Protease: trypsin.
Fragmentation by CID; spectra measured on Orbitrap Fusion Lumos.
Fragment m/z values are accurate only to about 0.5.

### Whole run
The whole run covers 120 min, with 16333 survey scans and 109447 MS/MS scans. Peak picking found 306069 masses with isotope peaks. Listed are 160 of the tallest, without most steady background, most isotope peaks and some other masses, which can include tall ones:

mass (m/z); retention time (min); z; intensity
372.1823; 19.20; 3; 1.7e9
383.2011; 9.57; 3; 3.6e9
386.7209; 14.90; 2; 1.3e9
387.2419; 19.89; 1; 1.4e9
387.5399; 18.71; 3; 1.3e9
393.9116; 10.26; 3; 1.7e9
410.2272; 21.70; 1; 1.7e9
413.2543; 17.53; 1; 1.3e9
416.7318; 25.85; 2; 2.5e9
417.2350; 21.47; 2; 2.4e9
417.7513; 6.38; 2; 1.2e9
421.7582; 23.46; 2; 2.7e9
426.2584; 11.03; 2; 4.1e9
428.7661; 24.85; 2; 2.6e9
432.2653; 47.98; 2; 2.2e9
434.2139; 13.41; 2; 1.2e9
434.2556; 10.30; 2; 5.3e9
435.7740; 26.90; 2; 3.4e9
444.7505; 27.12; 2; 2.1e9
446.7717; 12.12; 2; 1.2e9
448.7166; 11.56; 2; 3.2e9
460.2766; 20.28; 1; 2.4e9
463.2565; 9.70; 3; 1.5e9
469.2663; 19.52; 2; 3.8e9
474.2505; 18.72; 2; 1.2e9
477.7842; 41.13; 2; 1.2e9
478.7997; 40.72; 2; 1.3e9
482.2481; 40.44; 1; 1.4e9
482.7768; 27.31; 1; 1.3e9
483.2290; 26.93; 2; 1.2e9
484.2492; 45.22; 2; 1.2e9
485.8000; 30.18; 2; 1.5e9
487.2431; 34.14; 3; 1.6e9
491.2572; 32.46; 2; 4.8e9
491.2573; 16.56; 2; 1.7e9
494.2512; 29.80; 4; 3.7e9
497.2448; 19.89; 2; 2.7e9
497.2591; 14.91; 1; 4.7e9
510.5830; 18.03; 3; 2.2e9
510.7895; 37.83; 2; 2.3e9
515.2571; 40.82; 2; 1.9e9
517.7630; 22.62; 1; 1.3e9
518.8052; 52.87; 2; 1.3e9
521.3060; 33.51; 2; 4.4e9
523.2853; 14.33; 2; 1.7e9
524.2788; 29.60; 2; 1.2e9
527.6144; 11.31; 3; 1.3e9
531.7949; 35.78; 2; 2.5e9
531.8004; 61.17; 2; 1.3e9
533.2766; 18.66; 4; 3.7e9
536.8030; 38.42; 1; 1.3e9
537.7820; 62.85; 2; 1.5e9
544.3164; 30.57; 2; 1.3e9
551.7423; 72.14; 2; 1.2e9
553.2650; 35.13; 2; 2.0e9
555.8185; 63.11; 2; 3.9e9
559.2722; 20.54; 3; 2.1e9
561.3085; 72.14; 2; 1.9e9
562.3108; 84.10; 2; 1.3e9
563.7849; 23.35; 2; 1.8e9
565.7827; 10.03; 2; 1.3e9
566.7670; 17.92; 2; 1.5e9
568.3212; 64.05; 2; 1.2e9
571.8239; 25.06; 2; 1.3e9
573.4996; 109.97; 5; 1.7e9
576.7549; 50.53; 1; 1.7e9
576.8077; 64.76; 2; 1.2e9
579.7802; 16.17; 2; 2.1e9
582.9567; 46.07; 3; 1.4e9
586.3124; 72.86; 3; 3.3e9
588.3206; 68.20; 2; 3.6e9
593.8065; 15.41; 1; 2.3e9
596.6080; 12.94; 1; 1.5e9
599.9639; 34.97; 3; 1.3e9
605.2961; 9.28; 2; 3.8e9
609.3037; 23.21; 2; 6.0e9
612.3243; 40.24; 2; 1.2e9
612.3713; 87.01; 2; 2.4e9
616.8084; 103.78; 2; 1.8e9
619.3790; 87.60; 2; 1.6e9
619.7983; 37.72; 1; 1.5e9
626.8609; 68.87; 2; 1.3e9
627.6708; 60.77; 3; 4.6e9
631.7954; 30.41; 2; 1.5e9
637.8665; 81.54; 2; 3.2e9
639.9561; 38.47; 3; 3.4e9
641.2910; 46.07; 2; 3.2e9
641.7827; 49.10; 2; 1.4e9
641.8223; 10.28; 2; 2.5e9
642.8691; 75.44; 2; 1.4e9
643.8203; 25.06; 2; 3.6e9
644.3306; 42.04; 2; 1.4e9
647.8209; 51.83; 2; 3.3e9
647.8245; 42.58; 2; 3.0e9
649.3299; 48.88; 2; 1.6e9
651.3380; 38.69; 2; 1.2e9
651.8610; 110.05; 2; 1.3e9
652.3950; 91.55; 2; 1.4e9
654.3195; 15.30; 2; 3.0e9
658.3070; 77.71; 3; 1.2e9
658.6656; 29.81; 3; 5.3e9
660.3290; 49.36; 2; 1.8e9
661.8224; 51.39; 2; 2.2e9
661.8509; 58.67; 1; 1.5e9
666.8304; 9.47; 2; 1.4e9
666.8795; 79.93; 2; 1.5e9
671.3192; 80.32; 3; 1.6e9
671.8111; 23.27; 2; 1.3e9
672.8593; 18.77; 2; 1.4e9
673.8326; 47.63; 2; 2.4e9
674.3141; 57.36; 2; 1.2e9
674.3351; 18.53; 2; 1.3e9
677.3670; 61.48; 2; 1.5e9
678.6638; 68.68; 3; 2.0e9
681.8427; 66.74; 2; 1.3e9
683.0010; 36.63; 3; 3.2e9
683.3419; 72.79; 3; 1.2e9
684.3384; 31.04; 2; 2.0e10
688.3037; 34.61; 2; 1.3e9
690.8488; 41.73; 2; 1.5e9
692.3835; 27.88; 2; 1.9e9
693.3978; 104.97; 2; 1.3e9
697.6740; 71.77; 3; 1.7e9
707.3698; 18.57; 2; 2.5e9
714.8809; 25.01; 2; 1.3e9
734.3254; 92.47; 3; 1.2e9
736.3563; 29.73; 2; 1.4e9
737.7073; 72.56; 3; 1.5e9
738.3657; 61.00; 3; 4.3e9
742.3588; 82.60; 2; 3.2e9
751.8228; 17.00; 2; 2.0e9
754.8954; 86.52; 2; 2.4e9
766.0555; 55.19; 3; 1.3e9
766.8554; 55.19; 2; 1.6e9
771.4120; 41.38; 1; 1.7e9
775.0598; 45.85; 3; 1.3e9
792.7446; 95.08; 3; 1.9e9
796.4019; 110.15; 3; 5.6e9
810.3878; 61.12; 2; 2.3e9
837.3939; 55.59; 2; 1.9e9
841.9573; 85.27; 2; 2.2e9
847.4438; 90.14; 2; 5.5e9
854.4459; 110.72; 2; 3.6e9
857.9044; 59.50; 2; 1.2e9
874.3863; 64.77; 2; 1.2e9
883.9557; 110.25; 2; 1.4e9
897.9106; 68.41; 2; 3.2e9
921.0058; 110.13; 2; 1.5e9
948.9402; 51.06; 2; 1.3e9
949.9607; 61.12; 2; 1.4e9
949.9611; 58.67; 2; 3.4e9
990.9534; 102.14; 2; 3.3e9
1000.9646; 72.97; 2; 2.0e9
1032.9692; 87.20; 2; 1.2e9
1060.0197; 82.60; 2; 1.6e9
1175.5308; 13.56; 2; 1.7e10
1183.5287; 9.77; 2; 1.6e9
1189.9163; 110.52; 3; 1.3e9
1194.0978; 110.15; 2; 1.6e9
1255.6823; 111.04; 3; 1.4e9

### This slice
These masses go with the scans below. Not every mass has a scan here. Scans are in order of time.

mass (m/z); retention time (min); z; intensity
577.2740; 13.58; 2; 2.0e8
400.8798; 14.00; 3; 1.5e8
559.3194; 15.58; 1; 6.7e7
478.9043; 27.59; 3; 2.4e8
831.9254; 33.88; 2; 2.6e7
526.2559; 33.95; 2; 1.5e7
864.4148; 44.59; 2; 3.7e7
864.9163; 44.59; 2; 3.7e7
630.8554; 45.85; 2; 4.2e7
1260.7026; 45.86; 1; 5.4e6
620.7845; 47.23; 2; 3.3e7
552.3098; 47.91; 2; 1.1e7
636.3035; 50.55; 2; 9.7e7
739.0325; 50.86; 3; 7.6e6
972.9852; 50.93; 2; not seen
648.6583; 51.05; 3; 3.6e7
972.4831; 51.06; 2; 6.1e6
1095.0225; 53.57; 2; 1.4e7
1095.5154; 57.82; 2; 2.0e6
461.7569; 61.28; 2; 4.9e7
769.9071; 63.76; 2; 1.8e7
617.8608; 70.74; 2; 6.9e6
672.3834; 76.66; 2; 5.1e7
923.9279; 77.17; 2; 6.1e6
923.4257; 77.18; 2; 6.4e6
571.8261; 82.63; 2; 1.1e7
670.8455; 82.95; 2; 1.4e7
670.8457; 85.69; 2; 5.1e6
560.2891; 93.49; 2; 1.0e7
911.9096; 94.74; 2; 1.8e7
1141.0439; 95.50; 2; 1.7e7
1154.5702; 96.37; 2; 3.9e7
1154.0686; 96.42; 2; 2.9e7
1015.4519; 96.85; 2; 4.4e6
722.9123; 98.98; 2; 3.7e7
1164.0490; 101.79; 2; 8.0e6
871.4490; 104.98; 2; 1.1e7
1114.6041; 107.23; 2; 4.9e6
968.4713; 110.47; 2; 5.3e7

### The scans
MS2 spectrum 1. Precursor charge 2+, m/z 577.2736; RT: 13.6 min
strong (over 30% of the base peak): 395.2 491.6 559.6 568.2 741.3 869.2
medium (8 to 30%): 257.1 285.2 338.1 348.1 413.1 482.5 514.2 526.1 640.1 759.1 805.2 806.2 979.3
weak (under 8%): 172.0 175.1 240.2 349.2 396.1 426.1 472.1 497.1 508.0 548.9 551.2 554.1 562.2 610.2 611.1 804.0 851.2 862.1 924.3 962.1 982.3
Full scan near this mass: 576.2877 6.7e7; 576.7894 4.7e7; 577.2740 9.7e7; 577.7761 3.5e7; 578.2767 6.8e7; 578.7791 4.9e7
Identified fragments:
* 172.0 = b2
* 175.1 = y1
* 257.1 = a3
* 285.2 = b3
* 338.1 = y2
* 395.2 = y3
* 413.1 = b4
* 491.6 = y8++
* 497.1 = b5-NH3
* 508.0 = y4-H2O
* 514.2 = b5
* 526.1 = y4
* 548.9 = y9++
* 568.2 = precursor-H2O++
* 610.2 = b6-H2O
* 640.1 = y5
* 741.3 = y6
* 759.1 = b7
* 851.2 = y7-H2O
* 869.2 = y7
* 979.3 = b9
* 982.3 = y8
Best match: GNIQTNMGYR
Confidence: almost certain, 99%
Alternative assignments: n/a

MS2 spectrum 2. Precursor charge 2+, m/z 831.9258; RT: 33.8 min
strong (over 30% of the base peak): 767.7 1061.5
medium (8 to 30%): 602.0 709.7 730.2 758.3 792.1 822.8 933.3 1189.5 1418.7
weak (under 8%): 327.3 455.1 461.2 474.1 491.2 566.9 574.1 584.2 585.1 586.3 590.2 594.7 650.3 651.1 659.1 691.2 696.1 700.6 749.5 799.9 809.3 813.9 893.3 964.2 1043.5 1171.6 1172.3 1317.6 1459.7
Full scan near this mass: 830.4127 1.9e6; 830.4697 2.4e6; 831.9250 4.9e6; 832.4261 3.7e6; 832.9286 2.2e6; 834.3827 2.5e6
Identified fragments:
* 461.2 = y4
* 474.1 = b4
* 574.1 = a5
* 584.2 = b5-H2O
* 590.2 = y5
* 602.0 = b5
* 650.3 = y12-H2O++
* 691.2 = y6
* 709.7 = y13++
* 758.3 = y14++
* 792.1 = y7
* 822.8 = precursor-H2O++
* 893.3 = y8
* 1043.5 = y10-H2O
* 1061.5 = y10
* 1171.6 = y11-H2O
* 1172.3 = y11-NH3
* 1189.5 = y11
* 1317.6 = y12
* 1418.7 = y13
Best match: FPTQQPATTTEASRK
Confidence: almost certain, 99%
Alternative assignments: n/a

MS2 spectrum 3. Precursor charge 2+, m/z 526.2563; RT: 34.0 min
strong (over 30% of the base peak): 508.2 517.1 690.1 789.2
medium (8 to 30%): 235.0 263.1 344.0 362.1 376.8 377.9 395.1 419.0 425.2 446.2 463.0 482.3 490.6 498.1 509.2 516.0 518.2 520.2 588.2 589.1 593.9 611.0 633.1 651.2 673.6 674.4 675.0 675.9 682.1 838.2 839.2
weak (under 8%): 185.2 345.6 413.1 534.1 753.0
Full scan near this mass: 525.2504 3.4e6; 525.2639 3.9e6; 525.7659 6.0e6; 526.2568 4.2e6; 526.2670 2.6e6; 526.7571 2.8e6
Identified fragments:
* 235.0 = a2
* 263.1 = b2
* 344.0 = b3-H2O
* 345.6 = y6++
* 362.1 = b3
* 395.1 = y7++
* 419.0 = y3
* 463.0 = b4
* 516.0 = b5-H2O
* 517.1 = precursor-H2O++
* 534.1 = b5
* 589.1 = y5
* 633.1 = b6
* 690.1 = y6
* 789.2 = y7
Best match: DFVTAVDER
Confidence: almost certain, 99%
Alternative assignments: n/a

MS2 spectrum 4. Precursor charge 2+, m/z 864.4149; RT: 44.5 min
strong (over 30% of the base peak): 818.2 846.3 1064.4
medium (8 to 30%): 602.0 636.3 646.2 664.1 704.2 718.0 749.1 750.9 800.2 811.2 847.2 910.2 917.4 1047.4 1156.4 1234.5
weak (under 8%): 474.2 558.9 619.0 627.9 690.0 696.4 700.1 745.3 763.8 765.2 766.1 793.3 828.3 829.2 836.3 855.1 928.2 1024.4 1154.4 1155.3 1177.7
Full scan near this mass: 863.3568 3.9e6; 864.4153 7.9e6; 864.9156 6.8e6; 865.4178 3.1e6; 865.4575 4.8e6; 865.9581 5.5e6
Identified fragments:
* 636.3 = a7
* 646.2 = b7-H2O
* 664.1 = b7
* 704.2 = y7
* 745.3 = y15-H2O++
* 800.2 = y8-H2O
* 811.2 = b8
* 818.2 = y8
* 910.2 = b9
* 917.4 = y9
* 1024.4 = b10
* 1047.4 = y10-NH3
* 1064.4 = y10
* 1234.5 = y12
Best match: GYDSAGIFVNGQETAAK
Confidence: almost certain, 99%
Alternative assignments: n/a

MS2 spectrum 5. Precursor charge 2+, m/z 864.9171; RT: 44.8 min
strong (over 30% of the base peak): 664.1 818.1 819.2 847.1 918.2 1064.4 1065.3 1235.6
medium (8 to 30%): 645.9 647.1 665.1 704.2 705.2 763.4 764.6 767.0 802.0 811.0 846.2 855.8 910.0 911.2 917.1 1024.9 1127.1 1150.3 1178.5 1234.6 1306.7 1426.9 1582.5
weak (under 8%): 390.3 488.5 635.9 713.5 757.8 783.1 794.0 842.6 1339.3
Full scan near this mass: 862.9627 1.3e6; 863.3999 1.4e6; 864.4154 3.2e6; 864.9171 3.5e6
Identified fragments:
* 390.3 = y4
* 635.9 = a7
* 645.9 = b7-H2O
* 664.1 = b7
* 704.2 = y7
* 705.2 = y7 13C
* 783.1 = a8
* 794.0 = b8-NH3
* 811.0 = b8
* 818.1 = y8
* 910.0 = b9
* 917.1 = y9
* 1064.4 = y10
* 1234.6 = y12
Best match: GYDSAGIFVNGQETAAK isolated at M+1
Confidence: more likely than not, 80%
Alternative assignments: GYDSAGIFVN[Deamidated]GQETAAK - less likely, 10%
A deamidated peptide is hard to tell from a heavier isotope of the unmodified one.

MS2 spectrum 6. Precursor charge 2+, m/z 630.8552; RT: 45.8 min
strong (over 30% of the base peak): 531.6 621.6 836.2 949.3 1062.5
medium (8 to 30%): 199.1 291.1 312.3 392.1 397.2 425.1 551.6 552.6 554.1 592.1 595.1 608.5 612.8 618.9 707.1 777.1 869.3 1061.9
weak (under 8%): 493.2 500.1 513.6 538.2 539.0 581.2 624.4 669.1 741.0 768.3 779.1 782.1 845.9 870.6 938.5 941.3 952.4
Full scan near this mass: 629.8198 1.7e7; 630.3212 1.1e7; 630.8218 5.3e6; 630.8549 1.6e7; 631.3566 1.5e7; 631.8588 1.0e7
Identified fragments:
* 199.1 = b2
* 291.1 = y3
* 312.3 = b3
* 392.1 = y4
* 397.2 = a4
* 425.1 = b4
* 493.2 = y5
* 531.6 = y10++
* 554.1 = b5
* 581.2 = y11++
* 592.1 = y6
* 621.6 = precursor-H2O++
* 669.1 = b6
* 707.1 = y7
* 768.3 = b7
* 836.2 = y8
* 869.3 = b8
* 949.3 = y9
* 952.4 = b9-H2O
* 1062.5 = y10
Best match: VVIIEDVTTSGK
Confidence: almost certain, 99%
Alternative assignments: n/a

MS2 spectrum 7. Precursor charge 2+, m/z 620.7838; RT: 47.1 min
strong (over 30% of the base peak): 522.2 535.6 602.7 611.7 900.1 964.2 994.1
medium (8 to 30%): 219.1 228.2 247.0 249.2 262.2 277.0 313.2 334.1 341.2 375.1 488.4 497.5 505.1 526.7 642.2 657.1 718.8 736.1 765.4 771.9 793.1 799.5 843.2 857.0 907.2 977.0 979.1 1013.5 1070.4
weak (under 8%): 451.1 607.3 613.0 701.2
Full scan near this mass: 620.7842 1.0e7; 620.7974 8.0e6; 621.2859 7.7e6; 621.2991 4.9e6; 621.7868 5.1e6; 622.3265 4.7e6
Identified fragments:
* 247.0 = b2
* 262.2 = y2
* 334.1 = b3
* 375.1 = y3
* 497.5 = y9++
* 505.1 = b5 or y4-NH3
* 522.2 = y4
* 611.7 = precursor-H2O++
* 701.2 = b7-H2O
* 718.8 = b7
* 736.1 = y6
* 793.1 = y7
* 907.2 = y8
* 979.1 = b9
* 994.1 = y9
Best match: DMSNGDVFLSR
Confidence: almost certain, 99%
Alternative assignments: n/a

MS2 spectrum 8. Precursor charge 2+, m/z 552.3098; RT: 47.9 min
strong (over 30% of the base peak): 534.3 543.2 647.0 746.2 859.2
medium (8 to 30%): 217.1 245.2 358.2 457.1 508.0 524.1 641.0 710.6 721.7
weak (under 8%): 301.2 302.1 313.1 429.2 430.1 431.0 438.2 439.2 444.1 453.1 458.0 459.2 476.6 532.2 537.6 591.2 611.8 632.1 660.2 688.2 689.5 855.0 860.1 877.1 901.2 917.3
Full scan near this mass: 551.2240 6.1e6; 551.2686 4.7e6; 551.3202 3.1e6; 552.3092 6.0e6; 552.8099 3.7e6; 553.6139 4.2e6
Identified fragments:
* 217.1 = a2
* 245.2 = b2
* 358.2 = b3
* 429.2 = a4
* 439.2 = b4-H2O
* 457.1 = b4
* 458.0 = b4 13C
* 532.2 = y5
* 543.2 = precursor-H2O++
* 647.0 = y6
* 746.2 = y7
* 859.2 = y8
* 860.1 = y8 13C
Best match: MLLVDTVQGK
Confidence: almost certain, 99%
Alternative assignments: n/a

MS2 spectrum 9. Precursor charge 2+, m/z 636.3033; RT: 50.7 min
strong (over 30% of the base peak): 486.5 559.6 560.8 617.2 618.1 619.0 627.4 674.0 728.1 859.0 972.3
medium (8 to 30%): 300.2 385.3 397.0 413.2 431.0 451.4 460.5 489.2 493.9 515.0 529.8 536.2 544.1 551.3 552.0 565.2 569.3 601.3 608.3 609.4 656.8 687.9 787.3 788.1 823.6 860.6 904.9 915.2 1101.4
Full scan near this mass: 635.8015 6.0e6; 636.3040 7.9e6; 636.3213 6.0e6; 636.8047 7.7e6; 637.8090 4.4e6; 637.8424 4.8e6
Identified fragments:
* 300.2 = b3
* 413.2 = b4
* 486.5 = y8++
* 493.9 = y4
* 544.1 = b5
* 551.3 = y9++
* 627.4 = precursor-H2O++
* 728.1 = y6
* 859.0 = y7
* 972.3 = y8
* 1101.4 = y9
Best match: IGEIMAYEMSK
Confidence: almost certain, 99%
Alternative assignments: n/a

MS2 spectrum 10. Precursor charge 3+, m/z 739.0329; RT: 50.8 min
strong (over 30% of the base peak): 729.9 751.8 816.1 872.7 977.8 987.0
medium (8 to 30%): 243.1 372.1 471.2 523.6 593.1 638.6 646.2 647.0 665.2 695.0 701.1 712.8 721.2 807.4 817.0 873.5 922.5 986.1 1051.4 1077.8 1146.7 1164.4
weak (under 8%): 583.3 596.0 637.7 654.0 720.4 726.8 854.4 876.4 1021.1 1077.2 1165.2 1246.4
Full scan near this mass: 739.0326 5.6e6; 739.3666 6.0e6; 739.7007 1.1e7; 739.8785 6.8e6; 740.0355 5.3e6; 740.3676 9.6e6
Identified fragments:
* 243.1 = b2
* 372.1 = b3
* 471.2 = b4
* 523.6 = y8++
* 646.2 = y5
* 695.0 = y11++
* 751.8 = y12++
* 807.4 = y13-H2O++
* 816.1 = y13++
* 872.7 = y14++
* 922.5 = y15++
* 987.0 = y16++
* 1021.1 = b17++
* 1051.4 = y17++
Best match: IEEVIENTQIREDDLENR
Confidence: almost certain, 99%
Alternative assignments: n/a

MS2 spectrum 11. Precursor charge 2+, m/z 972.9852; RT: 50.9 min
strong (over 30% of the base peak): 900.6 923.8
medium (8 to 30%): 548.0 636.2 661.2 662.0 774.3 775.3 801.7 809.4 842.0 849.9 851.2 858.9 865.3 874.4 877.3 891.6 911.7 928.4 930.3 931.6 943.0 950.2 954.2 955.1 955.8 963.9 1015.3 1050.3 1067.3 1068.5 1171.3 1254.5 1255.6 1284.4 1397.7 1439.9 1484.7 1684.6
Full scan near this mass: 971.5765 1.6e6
Identified fragments:
* 548.0 = y5
* 661.2 = y6
* 662.0 = y6 13C
* 774.3 = y7
* 877.3 = b8
* 900.6 = y16++
* 930.3 = y9
* 1050.3 = y10-NH3
* 1067.3 = y10
* 1684.6 = y15-H2O
Best match: GSPTYGQWHGVILSAENK isolated at M+1
Confidence: about even, 60%
Alternative assignments: GSPTYGQ[Deamidated]WHGVILSAENK - less likely, 25%
A deamidated peptide is hard to tell from a heavier isotope of the unmodified one.

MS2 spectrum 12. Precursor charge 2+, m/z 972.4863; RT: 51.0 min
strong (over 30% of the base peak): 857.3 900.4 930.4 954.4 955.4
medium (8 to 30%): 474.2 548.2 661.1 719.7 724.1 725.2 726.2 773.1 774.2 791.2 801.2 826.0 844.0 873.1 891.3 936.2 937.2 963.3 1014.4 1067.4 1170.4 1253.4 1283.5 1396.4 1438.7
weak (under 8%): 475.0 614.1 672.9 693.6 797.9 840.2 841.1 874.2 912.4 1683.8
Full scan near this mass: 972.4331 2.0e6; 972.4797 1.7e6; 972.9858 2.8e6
Identified fragments:
* 548.2 = y5
* 661.1 = y6
* 672.9 = b7-H2O
* 719.7 = y13++
* 774.2 = y7
* 801.2 = y14++
* 873.1 = y8
* 900.4 = y16++
* 912.4 = y9-H2O
* 930.4 = y9
* 963.3 = precursor-H2O++
* 1014.4 = b9
* 1067.4 = y10
* 1170.4 = b11
* 1253.4 = y11
* 1283.5 = b12
* 1396.4 = b13
* 1438.7 = y13
* 1683.8 = b16
Best match: GSPTYGQWHGVILSAENK
Confidence: almost certain, 99%
Alternative assignments: n/a

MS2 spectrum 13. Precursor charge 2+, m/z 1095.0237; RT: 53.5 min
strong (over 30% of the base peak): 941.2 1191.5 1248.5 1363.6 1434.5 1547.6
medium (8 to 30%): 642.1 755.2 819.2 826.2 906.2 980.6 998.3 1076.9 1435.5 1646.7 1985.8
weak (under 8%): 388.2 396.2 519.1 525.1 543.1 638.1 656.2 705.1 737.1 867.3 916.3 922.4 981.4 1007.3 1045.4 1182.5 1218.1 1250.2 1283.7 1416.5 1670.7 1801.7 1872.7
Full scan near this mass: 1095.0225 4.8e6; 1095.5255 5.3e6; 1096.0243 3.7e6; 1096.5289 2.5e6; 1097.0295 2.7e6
Identified fragments:
* 388.2 = y4
* 519.1 = y5
* 525.1 = b5-H2O
* 543.1 = b5
* 642.1 = b6
* 705.1 = y7
* 737.1 = b7-H2O
* 755.2 = b7
* 819.2 = y8
* 826.2 = b8
* 906.2 = y9
* 916.3 = y19++
* 941.2 = b9
* 980.6 = y20++
* 998.3 = b10
* 1007.3 = y10
* 1045.4 = y21++
* 1182.5 = b12
* 1191.5 = y12
* 1248.5 = y13
* 1283.7 = b13
* 1363.6 = y14
* 1416.5 = y15-H2O
* 1434.5 = y15
* 1435.5 = y15 13C
* 1547.6 = y16
* 1646.7 = y17
* 1670.7 = b17
* 1801.7 = b18
* 1872.7 = b19
* 1985.8 = b20
Best match: VEEGQVIADGPSTSNGEMALGK
Confidence: almost certain, 99%
Alternative assignments: n/a

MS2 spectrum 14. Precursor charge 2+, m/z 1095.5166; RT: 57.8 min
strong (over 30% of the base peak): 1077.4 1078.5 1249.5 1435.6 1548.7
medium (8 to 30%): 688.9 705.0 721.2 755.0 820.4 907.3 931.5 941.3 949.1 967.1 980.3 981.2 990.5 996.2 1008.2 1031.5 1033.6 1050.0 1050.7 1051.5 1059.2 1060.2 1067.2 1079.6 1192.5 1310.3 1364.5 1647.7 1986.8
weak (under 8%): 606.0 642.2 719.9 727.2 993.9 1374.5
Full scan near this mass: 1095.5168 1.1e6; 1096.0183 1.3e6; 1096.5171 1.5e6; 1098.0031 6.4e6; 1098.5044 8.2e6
Identified fragments:
* 642.2 = b6
* 727.2 = a7
* 820.4 = y8
* 907.3 = y9
* 941.3 = b9
* 980.3 = b10-H2O
* 981.2 = b10-H2O 13C
* 990.5 = y10-H2O
* 993.9 = b20++
* 1077.4 = b11-H2O
* 1078.5 = b11-H2O 13C
* 1192.5 = y12
* 1249.5 = y13
* 1364.5 = y14
* 1435.6 = y15
* 1548.7 = y16
* 1647.7 = y17
* 1986.8 = b20
Best match: VEEGQVIADGPSTSN[Deamidated]GEMALGK
Confidence: highly likely, 95%
Alternative assignments: n/a

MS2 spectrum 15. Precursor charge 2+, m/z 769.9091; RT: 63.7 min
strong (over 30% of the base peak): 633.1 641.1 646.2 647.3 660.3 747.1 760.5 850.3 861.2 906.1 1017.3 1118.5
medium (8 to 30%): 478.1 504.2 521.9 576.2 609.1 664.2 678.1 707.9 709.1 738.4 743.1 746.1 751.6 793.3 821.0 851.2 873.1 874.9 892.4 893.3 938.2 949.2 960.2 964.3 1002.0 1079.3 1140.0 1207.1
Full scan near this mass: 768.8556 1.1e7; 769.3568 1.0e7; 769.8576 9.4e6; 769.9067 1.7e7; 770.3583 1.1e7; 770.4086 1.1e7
Identified fragments:
* 521.9 = b5
* 576.2 = y5
* 633.1 = y6
* 641.1 = y12++
* 678.1 = b7
* 760.5 = precursor-H2O++
* 793.3 = b8
* 861.2 = y8
* 906.1 = b9
* 960.2 = y9
* 1017.3 = y10
* 1118.5 = y11
Best match: SGLYTGVDIGTNTIK
Confidence: almost certain, 99%
Alternative assignments: n/a

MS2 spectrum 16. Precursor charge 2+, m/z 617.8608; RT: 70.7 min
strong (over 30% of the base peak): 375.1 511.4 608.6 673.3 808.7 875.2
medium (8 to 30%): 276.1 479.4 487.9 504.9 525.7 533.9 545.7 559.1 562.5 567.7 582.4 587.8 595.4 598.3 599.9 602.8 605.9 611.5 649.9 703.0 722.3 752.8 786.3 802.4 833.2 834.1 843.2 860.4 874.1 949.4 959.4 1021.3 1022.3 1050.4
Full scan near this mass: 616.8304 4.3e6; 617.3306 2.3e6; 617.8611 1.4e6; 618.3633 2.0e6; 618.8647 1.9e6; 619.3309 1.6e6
Identified fragments:
* 276.1 = y2
* 375.1 = y3
* 525.7 = y9++
* 582.4 = y10++
* 608.6 = precursor-H2O++
* 673.3 = y6
* 786.3 = y7
* 860.4 = b8
* 949.4 = y8
* 959.4 = b9
* 1050.4 = y9
Best match: ALTYLNAIVTR
Confidence: almost certain, 99%
Alternative assignments: n/a

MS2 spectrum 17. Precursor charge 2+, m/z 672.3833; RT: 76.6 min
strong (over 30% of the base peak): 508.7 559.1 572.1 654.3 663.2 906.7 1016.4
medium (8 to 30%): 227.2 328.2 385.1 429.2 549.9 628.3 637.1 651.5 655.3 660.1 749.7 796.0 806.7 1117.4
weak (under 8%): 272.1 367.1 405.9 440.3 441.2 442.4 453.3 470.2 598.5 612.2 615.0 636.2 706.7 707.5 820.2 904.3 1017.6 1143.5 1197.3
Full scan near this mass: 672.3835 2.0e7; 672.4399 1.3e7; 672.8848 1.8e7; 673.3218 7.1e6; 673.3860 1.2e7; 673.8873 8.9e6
Identified fragments:
* 227.2 = b2
* 328.2 = b3
* 405.9 = y3
* 508.7 = y9++
* 559.1 = y10++
* 637.1 = b6
* 663.2 = precursor-H2O++
* 820.2 = y7
* 1016.4 = y9
* 1017.6 = y9 13C
* 1117.4 = y10
* 1197.3 = b11
Best match: ILTPVLSDVQMK
Confidence: almost certain, 99%
Alternative assignments: n/a

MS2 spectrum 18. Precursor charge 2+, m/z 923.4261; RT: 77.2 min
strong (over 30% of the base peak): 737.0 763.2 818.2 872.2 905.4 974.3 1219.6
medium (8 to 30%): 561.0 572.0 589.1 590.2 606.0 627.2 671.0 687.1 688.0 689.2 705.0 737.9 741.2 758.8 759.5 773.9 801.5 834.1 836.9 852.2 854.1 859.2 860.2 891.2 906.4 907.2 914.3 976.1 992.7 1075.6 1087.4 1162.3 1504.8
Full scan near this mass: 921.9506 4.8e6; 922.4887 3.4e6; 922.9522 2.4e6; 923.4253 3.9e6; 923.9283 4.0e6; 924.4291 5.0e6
Identified fragments:
* 627.2 = b5
* 763.2 = y6
* 852.2 = b8-H2O
* 914.3 = precursor-H2O++
* 1075.6 = y9
* 1162.3 = y10
* 1219.6 = y11
* 1504.8 = y14
Best match: LC[Nethylmaleimide]EGVGSVNVC[Nethylmaleimide]VSSSR
Confidence: highly likely, 90%
Alternative assignments: n/a

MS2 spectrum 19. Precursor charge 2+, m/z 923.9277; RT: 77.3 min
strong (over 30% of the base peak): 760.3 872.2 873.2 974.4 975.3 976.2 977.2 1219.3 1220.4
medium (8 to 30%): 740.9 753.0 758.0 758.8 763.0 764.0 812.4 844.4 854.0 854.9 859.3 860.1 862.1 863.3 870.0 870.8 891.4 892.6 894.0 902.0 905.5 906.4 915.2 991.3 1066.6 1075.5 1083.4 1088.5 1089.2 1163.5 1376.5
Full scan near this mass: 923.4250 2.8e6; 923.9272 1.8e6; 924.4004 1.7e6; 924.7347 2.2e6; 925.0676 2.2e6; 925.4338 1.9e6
Identified fragments:
* 753.0 = b7-H2O
* 763.0 = y6
* 862.1 = y7
* 863.3 = y7 13C
* 870.0 = b8
* 976.2 = y8
* 1075.5 = y9
* 1083.4 = b10
* 1219.3 = y11
Best match: LC[Nethylmaleimide]EGVGSVNVC[Nethylmaleimide]VSSSR isolated at M+1
Confidence: more likely than not, 70%
Alternative assignments: n/a

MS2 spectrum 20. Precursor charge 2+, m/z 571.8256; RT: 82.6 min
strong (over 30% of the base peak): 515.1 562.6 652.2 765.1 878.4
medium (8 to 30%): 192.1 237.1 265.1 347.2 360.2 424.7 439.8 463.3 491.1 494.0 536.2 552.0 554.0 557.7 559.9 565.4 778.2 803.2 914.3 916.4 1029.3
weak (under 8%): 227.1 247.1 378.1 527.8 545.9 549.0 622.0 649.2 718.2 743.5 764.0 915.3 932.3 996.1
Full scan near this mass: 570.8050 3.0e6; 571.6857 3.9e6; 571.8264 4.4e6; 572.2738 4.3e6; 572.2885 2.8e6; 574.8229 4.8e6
Identified fragments:
* 237.1 = a2
* 247.1 = b2-H2O
* 265.1 = b2
* 347.2 = y3
* 360.2 = b3-H2O
* 378.1 = b3
* 439.8 = y8++
* 463.3 = a4
* 491.1 = b4
* 494.0 = y4
* 562.6 = precursor-H2O++
* 565.4 = y5
* 649.2 = b6
* 652.2 = y6
* 765.1 = y7
* 778.2 = b7-H2O
* 878.4 = y8
* 996.1 = b9
Best match: YTIISAFSIK
Confidence: almost certain, 99%
Alternative assignments: n/a

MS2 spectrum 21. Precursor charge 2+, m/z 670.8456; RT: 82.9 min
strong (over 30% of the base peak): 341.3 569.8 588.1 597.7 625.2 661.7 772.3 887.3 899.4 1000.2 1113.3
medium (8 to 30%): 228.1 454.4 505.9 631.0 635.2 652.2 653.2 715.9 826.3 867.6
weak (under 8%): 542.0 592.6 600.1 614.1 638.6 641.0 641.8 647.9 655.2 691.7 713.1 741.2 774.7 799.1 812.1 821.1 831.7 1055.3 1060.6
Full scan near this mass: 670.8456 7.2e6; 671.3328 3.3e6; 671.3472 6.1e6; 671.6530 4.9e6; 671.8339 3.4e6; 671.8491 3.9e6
Identified fragments:
* 228.1 = b2
* 341.3 = b3
* 454.4 = b4
* 652.2 = b6-H2O
* 653.2 = y6-H2O or b6-NH3
* 661.7 = precursor-H2O++
* 772.3 = y7
* 887.3 = y8
* 1000.2 = y9
* 1060.6 = b10
* 1113.3 = y10
Best match: INLIDTPGHVDF
Confidence: about even, 50%
Alternative assignments: INIIDTPGHVDF - about even, 50%
Leucine and isoleucine cannot be told apart here.

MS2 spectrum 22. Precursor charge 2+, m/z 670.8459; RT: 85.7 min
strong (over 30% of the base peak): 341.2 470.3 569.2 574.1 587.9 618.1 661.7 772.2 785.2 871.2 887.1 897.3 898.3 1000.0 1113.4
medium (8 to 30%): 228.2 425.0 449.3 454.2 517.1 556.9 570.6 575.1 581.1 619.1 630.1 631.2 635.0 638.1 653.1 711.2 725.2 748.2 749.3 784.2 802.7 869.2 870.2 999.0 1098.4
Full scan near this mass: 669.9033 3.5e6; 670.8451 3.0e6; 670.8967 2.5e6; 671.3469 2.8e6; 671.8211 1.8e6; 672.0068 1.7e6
Identified fragments:
* 228.2 = b2
* 341.2 = b3
* 454.2 = b4
* 517.1 = y4
* 569.2 = b5
* 574.1 = y5
* 653.1 = b6-NH3 or y6-H2O
* 661.7 = precursor-H2O++
* 749.3 = b7-H2O
* 772.2 = y7
* 869.2 = y8-H2O
* 887.1 = y8
* 1000.0 = y9
* 1113.4 = y10
Best match: INLIDTPGHVDF
Confidence: about even, 50%
Alternative assignments: INIIDTPGHVDF - about even, 50%
Leucine and isoleucine cannot be told apart here.

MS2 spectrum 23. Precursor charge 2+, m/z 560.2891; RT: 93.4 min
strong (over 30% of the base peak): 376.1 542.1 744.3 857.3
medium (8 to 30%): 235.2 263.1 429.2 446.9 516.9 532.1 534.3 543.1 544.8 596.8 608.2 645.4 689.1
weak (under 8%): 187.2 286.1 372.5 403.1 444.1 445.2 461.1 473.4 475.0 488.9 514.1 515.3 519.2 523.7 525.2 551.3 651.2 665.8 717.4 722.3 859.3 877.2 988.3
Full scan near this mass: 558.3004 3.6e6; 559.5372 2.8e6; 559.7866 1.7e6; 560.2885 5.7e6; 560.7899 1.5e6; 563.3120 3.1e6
Identified fragments:
* 235.2 = a2
* 263.1 = b2
* 376.1 = b3
* 403.1 = y3
* 429.2 = y7++
* 473.4 = b4
* 534.3 = y4
* 551.3 = precursor-H2O++
* 717.4 = b6
* 744.3 = y6
* 857.3 = y7
* 988.3 = y8
Best match: MMLPLMLDR
Confidence: almost certain, 99%
Alternative assignments: n/a

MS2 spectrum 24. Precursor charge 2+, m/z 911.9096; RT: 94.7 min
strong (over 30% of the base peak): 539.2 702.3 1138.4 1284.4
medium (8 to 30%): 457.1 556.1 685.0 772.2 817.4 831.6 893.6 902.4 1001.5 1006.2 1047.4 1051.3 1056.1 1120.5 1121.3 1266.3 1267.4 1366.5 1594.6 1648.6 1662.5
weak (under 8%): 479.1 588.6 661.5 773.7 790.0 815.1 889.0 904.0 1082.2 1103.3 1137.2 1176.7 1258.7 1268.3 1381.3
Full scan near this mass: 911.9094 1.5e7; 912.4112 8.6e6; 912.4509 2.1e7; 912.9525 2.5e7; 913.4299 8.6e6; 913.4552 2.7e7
Identified fragments:
* 457.1 = b3
* 539.2 = y5
* 556.1 = b4
* 685.0 = b5
* 702.3 = y6
* 772.2 = b6
* 817.4 = y7
* 1006.2 = b8
* 1051.3 = y9
* 1103.3 = b9-H2O
* 1120.5 = y10-H2O
* 1121.3 = b9
* 1138.4 = y10
* 1266.3 = b10-H2O
* 1267.4 = y11 or b10-NH3
* 1284.4 = b10
* 1366.5 = y12
* 1381.3 = b11
* 1594.6 = y13
* 1648.6 = b14
Best match: PMC[Nethylmaleimide]VESFSDYPPLGR
Confidence: almost certain, 99%
Alternative assignments: n/a

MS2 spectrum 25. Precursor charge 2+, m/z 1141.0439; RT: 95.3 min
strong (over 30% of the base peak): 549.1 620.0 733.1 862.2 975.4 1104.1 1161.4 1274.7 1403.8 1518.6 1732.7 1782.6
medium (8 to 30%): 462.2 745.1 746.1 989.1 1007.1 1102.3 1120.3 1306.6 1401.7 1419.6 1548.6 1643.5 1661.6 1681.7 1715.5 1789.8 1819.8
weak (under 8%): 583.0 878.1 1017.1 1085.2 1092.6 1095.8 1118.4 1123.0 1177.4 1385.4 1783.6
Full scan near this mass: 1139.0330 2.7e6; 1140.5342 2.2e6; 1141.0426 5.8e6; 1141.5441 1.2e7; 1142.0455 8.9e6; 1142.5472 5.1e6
Identified fragments:
* 462.2 = y4
* 549.1 = y5
* 583.0 = b6-NH3
* 620.0 = y6
* 733.1 = y7
* 745.1 = b7-H2O
* 862.2 = y8
* 878.1 = b8
* 975.4 = y9
* 989.1 = b9-H2O
* 1007.1 = b9
* 1102.3 = b10-H2O
* 1104.1 = y10
* 1120.3 = b10
* 1161.4 = y11
* 1177.4 = b11
* 1274.7 = y12
* 1306.6 = b12
* 1385.4 = y13-H2O
* 1403.8 = y13
* 1419.6 = b13
* 1518.6 = y14
* 1548.6 = b14
* 1643.5 = b15-H2O
* 1661.6 = b15
* 1681.7 = y15
* 1715.5 = b16-NH3
* 1732.7 = b16
* 1782.6 = y16
* 1783.6 = y16 13C
* 1819.8 = b17
Best match: GVENVTYDELGEIELASGETR
Confidence: almost certain, 99%
Alternative assignments: n/a

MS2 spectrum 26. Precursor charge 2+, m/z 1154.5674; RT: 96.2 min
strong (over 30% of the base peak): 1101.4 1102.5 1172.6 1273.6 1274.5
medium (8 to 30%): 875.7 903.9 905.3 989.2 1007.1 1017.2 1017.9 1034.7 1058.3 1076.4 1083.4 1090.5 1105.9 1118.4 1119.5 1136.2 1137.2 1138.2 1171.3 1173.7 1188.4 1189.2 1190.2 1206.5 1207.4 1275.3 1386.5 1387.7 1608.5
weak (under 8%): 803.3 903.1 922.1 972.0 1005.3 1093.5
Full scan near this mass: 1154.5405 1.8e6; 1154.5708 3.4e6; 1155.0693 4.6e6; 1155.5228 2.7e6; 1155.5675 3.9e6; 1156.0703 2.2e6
Identified fragments:
* 903.1 = b8-H2O
* 905.3 = y9
* 1017.2 = b9-NH3
* 1083.4 = y11-H2O
* 1101.4 = y11
* 1118.4 = b10-NH3
* 1172.6 = y12
* 1173.7 = y12 13C
* 1188.4 = b11-H2O
* 1206.5 = b11
* 1273.6 = y13
* 1386.5 = y14
Best match: NMMTSENLITAPVGTTLDTAAR isolated at M+1
Confidence: about even, 55%
Alternative assignments: n/a

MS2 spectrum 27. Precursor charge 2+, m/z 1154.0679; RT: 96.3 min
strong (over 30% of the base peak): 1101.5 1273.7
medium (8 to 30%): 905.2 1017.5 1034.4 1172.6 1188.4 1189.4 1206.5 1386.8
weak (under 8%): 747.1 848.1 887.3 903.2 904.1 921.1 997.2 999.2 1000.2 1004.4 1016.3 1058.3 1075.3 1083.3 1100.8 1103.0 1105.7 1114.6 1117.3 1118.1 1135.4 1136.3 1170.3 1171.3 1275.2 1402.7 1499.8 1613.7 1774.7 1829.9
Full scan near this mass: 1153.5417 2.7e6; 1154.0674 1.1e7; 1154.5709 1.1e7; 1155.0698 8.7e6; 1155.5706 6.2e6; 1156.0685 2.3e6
Identified fragments:
* 887.3 = y9-H2O
* 903.2 = b8-H2O
* 905.2 = y9
* 921.1 = b8
* 1004.4 = y10
* 1016.3 = b9-H2O
* 1017.5 = b9-NH3
* 1034.4 = b9
* 1101.5 = y11
* 1117.3 = b10-H2O
* 1118.1 = b10-H2O 13C
* 1135.4 = b10
* 1136.3 = b10 13C
* 1172.6 = y12
* 1188.4 = b11-H2O
* 1206.5 = b11
* 1273.7 = y13
* 1386.8 = y14
* 1402.7 = b13
* 1499.8 = y15
* 1613.7 = y16
* 1774.7 = b17
Best match: NMMTSENLITAPVGTTLDTAAR
Confidence: almost certain, 99%
Alternative assignments: n/a

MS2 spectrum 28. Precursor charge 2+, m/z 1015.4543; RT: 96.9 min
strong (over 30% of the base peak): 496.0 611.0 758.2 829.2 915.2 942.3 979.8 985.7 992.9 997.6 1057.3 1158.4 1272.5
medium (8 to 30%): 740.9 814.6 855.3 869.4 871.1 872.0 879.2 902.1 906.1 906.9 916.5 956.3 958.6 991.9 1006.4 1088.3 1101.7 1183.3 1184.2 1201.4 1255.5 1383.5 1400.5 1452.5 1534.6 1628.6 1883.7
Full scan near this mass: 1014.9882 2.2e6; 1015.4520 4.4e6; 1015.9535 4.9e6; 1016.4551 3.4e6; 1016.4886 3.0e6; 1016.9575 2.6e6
Identified fragments:
* 496.0 = y4
* 611.0 = y5
* 758.2 = y6 or b6
* 814.6 = y13++
* 829.2 = y7
* 855.3 = b7-NH3
* 872.0 = y14++ or b7
* 915.2 = y15++
* 942.3 = y8
* 956.3 = b8-NH3
* 958.6 = y16++
* 1006.4 = precursor-H2O++
* 1057.3 = y9
* 1088.3 = b9
* 1158.4 = y10
* 1183.3 = b10-H2O
* 1184.2 = b10-NH3
* 1201.4 = b10
* 1255.5 = b11-NH3 or y11-NH3
* 1272.5 = y11
* 1383.5 = y12-NH3
* 1400.5 = y12
* 1534.6 = b13
* 1628.6 = y13
* 1883.7 = b16
Best match: ISSNC[Nethylmaleimide]QNTDLAFDFMAK
Confidence: almost certain, 99%
Alternative assignments: n/a

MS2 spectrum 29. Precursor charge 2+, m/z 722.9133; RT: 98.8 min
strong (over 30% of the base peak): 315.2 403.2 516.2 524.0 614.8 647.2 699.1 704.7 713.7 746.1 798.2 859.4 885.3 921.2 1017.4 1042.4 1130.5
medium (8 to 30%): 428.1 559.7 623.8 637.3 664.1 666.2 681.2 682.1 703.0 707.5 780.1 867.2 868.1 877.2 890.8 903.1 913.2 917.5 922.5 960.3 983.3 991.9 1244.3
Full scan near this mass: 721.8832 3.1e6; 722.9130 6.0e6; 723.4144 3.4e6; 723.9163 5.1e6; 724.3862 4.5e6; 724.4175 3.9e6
Identified fragments:
* 315.2 = b3
* 403.2 = y4
* 428.1 = b4
* 516.2 = y5
* 647.2 = y6
* 681.2 = b7-H2O
* 699.1 = b7
* 713.7 = precursor-H2O++
* 746.1 = y7
* 798.2 = b8
* 859.4 = y8
* 960.3 = y9
* 1017.4 = y10
* 1042.4 = b10
* 1130.5 = y11
Best match: TNVLGTLVMLNAAK
Confidence: almost certain, 99%
Alternative assignments: n/a

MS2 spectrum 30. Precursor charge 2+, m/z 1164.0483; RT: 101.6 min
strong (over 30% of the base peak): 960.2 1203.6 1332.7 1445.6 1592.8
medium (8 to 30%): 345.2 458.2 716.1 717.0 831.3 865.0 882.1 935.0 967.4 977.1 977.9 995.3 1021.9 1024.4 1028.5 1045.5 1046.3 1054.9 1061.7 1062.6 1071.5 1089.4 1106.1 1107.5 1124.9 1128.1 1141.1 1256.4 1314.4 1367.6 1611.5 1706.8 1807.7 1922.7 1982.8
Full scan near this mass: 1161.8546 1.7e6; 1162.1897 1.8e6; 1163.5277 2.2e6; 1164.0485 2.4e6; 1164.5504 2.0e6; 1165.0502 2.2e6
Identified fragments:
* 345.2 = y3
* 458.2 = y4
* 716.1 = y6
* 831.3 = y7
* 882.1 = b8
* 960.2 = y8
* 967.4 = a9
* 995.3 = b9
* 1054.9 = y18++
* 1071.5 = y9-H2O
* 1089.4 = y9
* 1107.5 = b10-NH3
* 1203.6 = y10
* 1314.4 = y11-H2O
* 1332.7 = y11
* 1367.6 = b12
* 1445.6 = y12
* 1592.8 = y13
* 1611.5 = b14
* 1706.8 = y14
* 1807.7 = y15
* 1922.7 = y16
* 1982.8 = b17
Best match: AFSVDTNFIENEEDEEIVVK
Confidence: almost certain, 99%
Alternative assignments: n/a

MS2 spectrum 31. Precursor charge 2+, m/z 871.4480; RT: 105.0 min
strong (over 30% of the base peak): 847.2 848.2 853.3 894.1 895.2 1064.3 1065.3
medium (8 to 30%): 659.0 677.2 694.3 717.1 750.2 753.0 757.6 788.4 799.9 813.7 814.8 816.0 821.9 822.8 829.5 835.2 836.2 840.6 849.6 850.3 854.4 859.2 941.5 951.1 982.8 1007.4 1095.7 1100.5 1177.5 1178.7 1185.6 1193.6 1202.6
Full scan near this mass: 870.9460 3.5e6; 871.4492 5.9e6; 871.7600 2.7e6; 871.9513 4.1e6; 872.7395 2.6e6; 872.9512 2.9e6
Identified fragments:
* 659.0 = b6-H2O
* 677.2 = b6
* 847.2 = b8
* 894.1 = y7
* 1007.4 = y8
* 1064.3 = y9
* 1177.5 = y10
* 1185.6 = b11
Best match: IETGYLGIPQLYDMK isolated at M+1
Confidence: almost certain, 99%
Alternative assignments: n/a

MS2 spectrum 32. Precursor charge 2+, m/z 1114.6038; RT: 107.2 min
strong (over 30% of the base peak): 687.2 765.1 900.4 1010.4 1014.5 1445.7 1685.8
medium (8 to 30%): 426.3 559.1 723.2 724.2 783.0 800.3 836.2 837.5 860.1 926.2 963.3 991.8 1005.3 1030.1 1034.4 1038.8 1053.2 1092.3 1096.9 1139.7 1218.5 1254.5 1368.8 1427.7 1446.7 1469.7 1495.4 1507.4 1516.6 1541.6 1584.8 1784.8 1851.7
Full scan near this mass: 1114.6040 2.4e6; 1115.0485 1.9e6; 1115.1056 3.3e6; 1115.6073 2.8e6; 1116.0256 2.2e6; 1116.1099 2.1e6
Identified fragments:
* 426.3 = b5-H2O
* 559.1 = y5
* 687.2 = y7
* 800.3 = y8
* 860.1 = b9
* 1010.4 = y10
* 1014.5 = y20++
* 1139.7 = y11
* 1218.5 = b12
* 1254.5 = y12
* 1368.8 = y13
* 1469.7 = y14
* 1541.6 = b15
* 1584.8 = y15
* 1685.8 = y16
* 1784.8 = y17
* 1851.7 = b19-H2O
Best match: SISGVVTDTNDEPLIGATVLVK
Confidence: almost certain, 99%
Alternative assignments: n/a

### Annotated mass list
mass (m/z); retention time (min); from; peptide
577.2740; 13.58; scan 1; GNIQTNMGYR
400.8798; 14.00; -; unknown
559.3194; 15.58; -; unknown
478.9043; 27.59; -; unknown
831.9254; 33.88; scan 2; FPTQQPATTTEASRK
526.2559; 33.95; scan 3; DFVTAVDER
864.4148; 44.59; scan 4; GYDSAGIFVNGQETAAK
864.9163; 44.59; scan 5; GYDSAGIFVNGQETAAK isolated at M+1 (uncertain)
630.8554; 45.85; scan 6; VVIIEDVTTSGK
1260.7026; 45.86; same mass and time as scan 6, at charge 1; VVIIEDVTTSGK
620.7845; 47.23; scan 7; DMSNGDVFLSR
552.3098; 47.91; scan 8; MLLVDTVQGK
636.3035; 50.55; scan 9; IGEIMAYEMSK
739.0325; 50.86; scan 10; IEEVIENTQIREDDLENR
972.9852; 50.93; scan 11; GSPTYGQWHGVILSAENK isolated at M+1 (uncertain)
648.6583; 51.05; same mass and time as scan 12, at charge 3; GSPTYGQWHGVILSAENK
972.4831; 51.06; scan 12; GSPTYGQWHGVILSAENK
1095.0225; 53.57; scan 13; VEEGQVIADGPSTSNGEMALGK
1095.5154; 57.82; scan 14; VEEGQVIADGPSTSN[Deamidated]GEMALGK
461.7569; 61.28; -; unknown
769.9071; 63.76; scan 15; SGLYTGVDIGTNTIK
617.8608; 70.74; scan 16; ALTYLNAIVTR
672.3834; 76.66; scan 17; ILTPVLSDVQMK
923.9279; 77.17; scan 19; LC[Nethylmaleimide]EGVGSVNVC[Nethylmaleimide]VSSSR isolated at M+1 (uncertain)
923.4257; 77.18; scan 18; LC[Nethylmaleimide]EGVGSVNVC[Nethylmaleimide]VSSSR
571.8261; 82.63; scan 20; YTIISAFSIK
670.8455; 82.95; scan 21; INLIDTPGHVDF (I or L uncertain)
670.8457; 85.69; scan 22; INLIDTPGHVDF (I or L uncertain)
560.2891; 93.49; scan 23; MMLPLMLDR
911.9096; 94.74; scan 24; PMC[Nethylmaleimide]VESFSDYPPLGR
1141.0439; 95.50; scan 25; GVENVTYDELGEIELASGETR
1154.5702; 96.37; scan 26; NMMTSENLITAPVGTTLDTAAR isolated at M+1 (uncertain)
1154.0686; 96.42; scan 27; NMMTSENLITAPVGTTLDTAAR
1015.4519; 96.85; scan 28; ISSNC[Nethylmaleimide]QNTDLAFDFMAK
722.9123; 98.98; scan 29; TNVLGTLVMLNAAK
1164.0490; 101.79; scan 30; AFSVDTNFIENEEDEEIVVK
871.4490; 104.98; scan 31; IETGYLGIPQLYDMK isolated at M+1
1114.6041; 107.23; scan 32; SISGVVTDTNDEPLIGATVLVK
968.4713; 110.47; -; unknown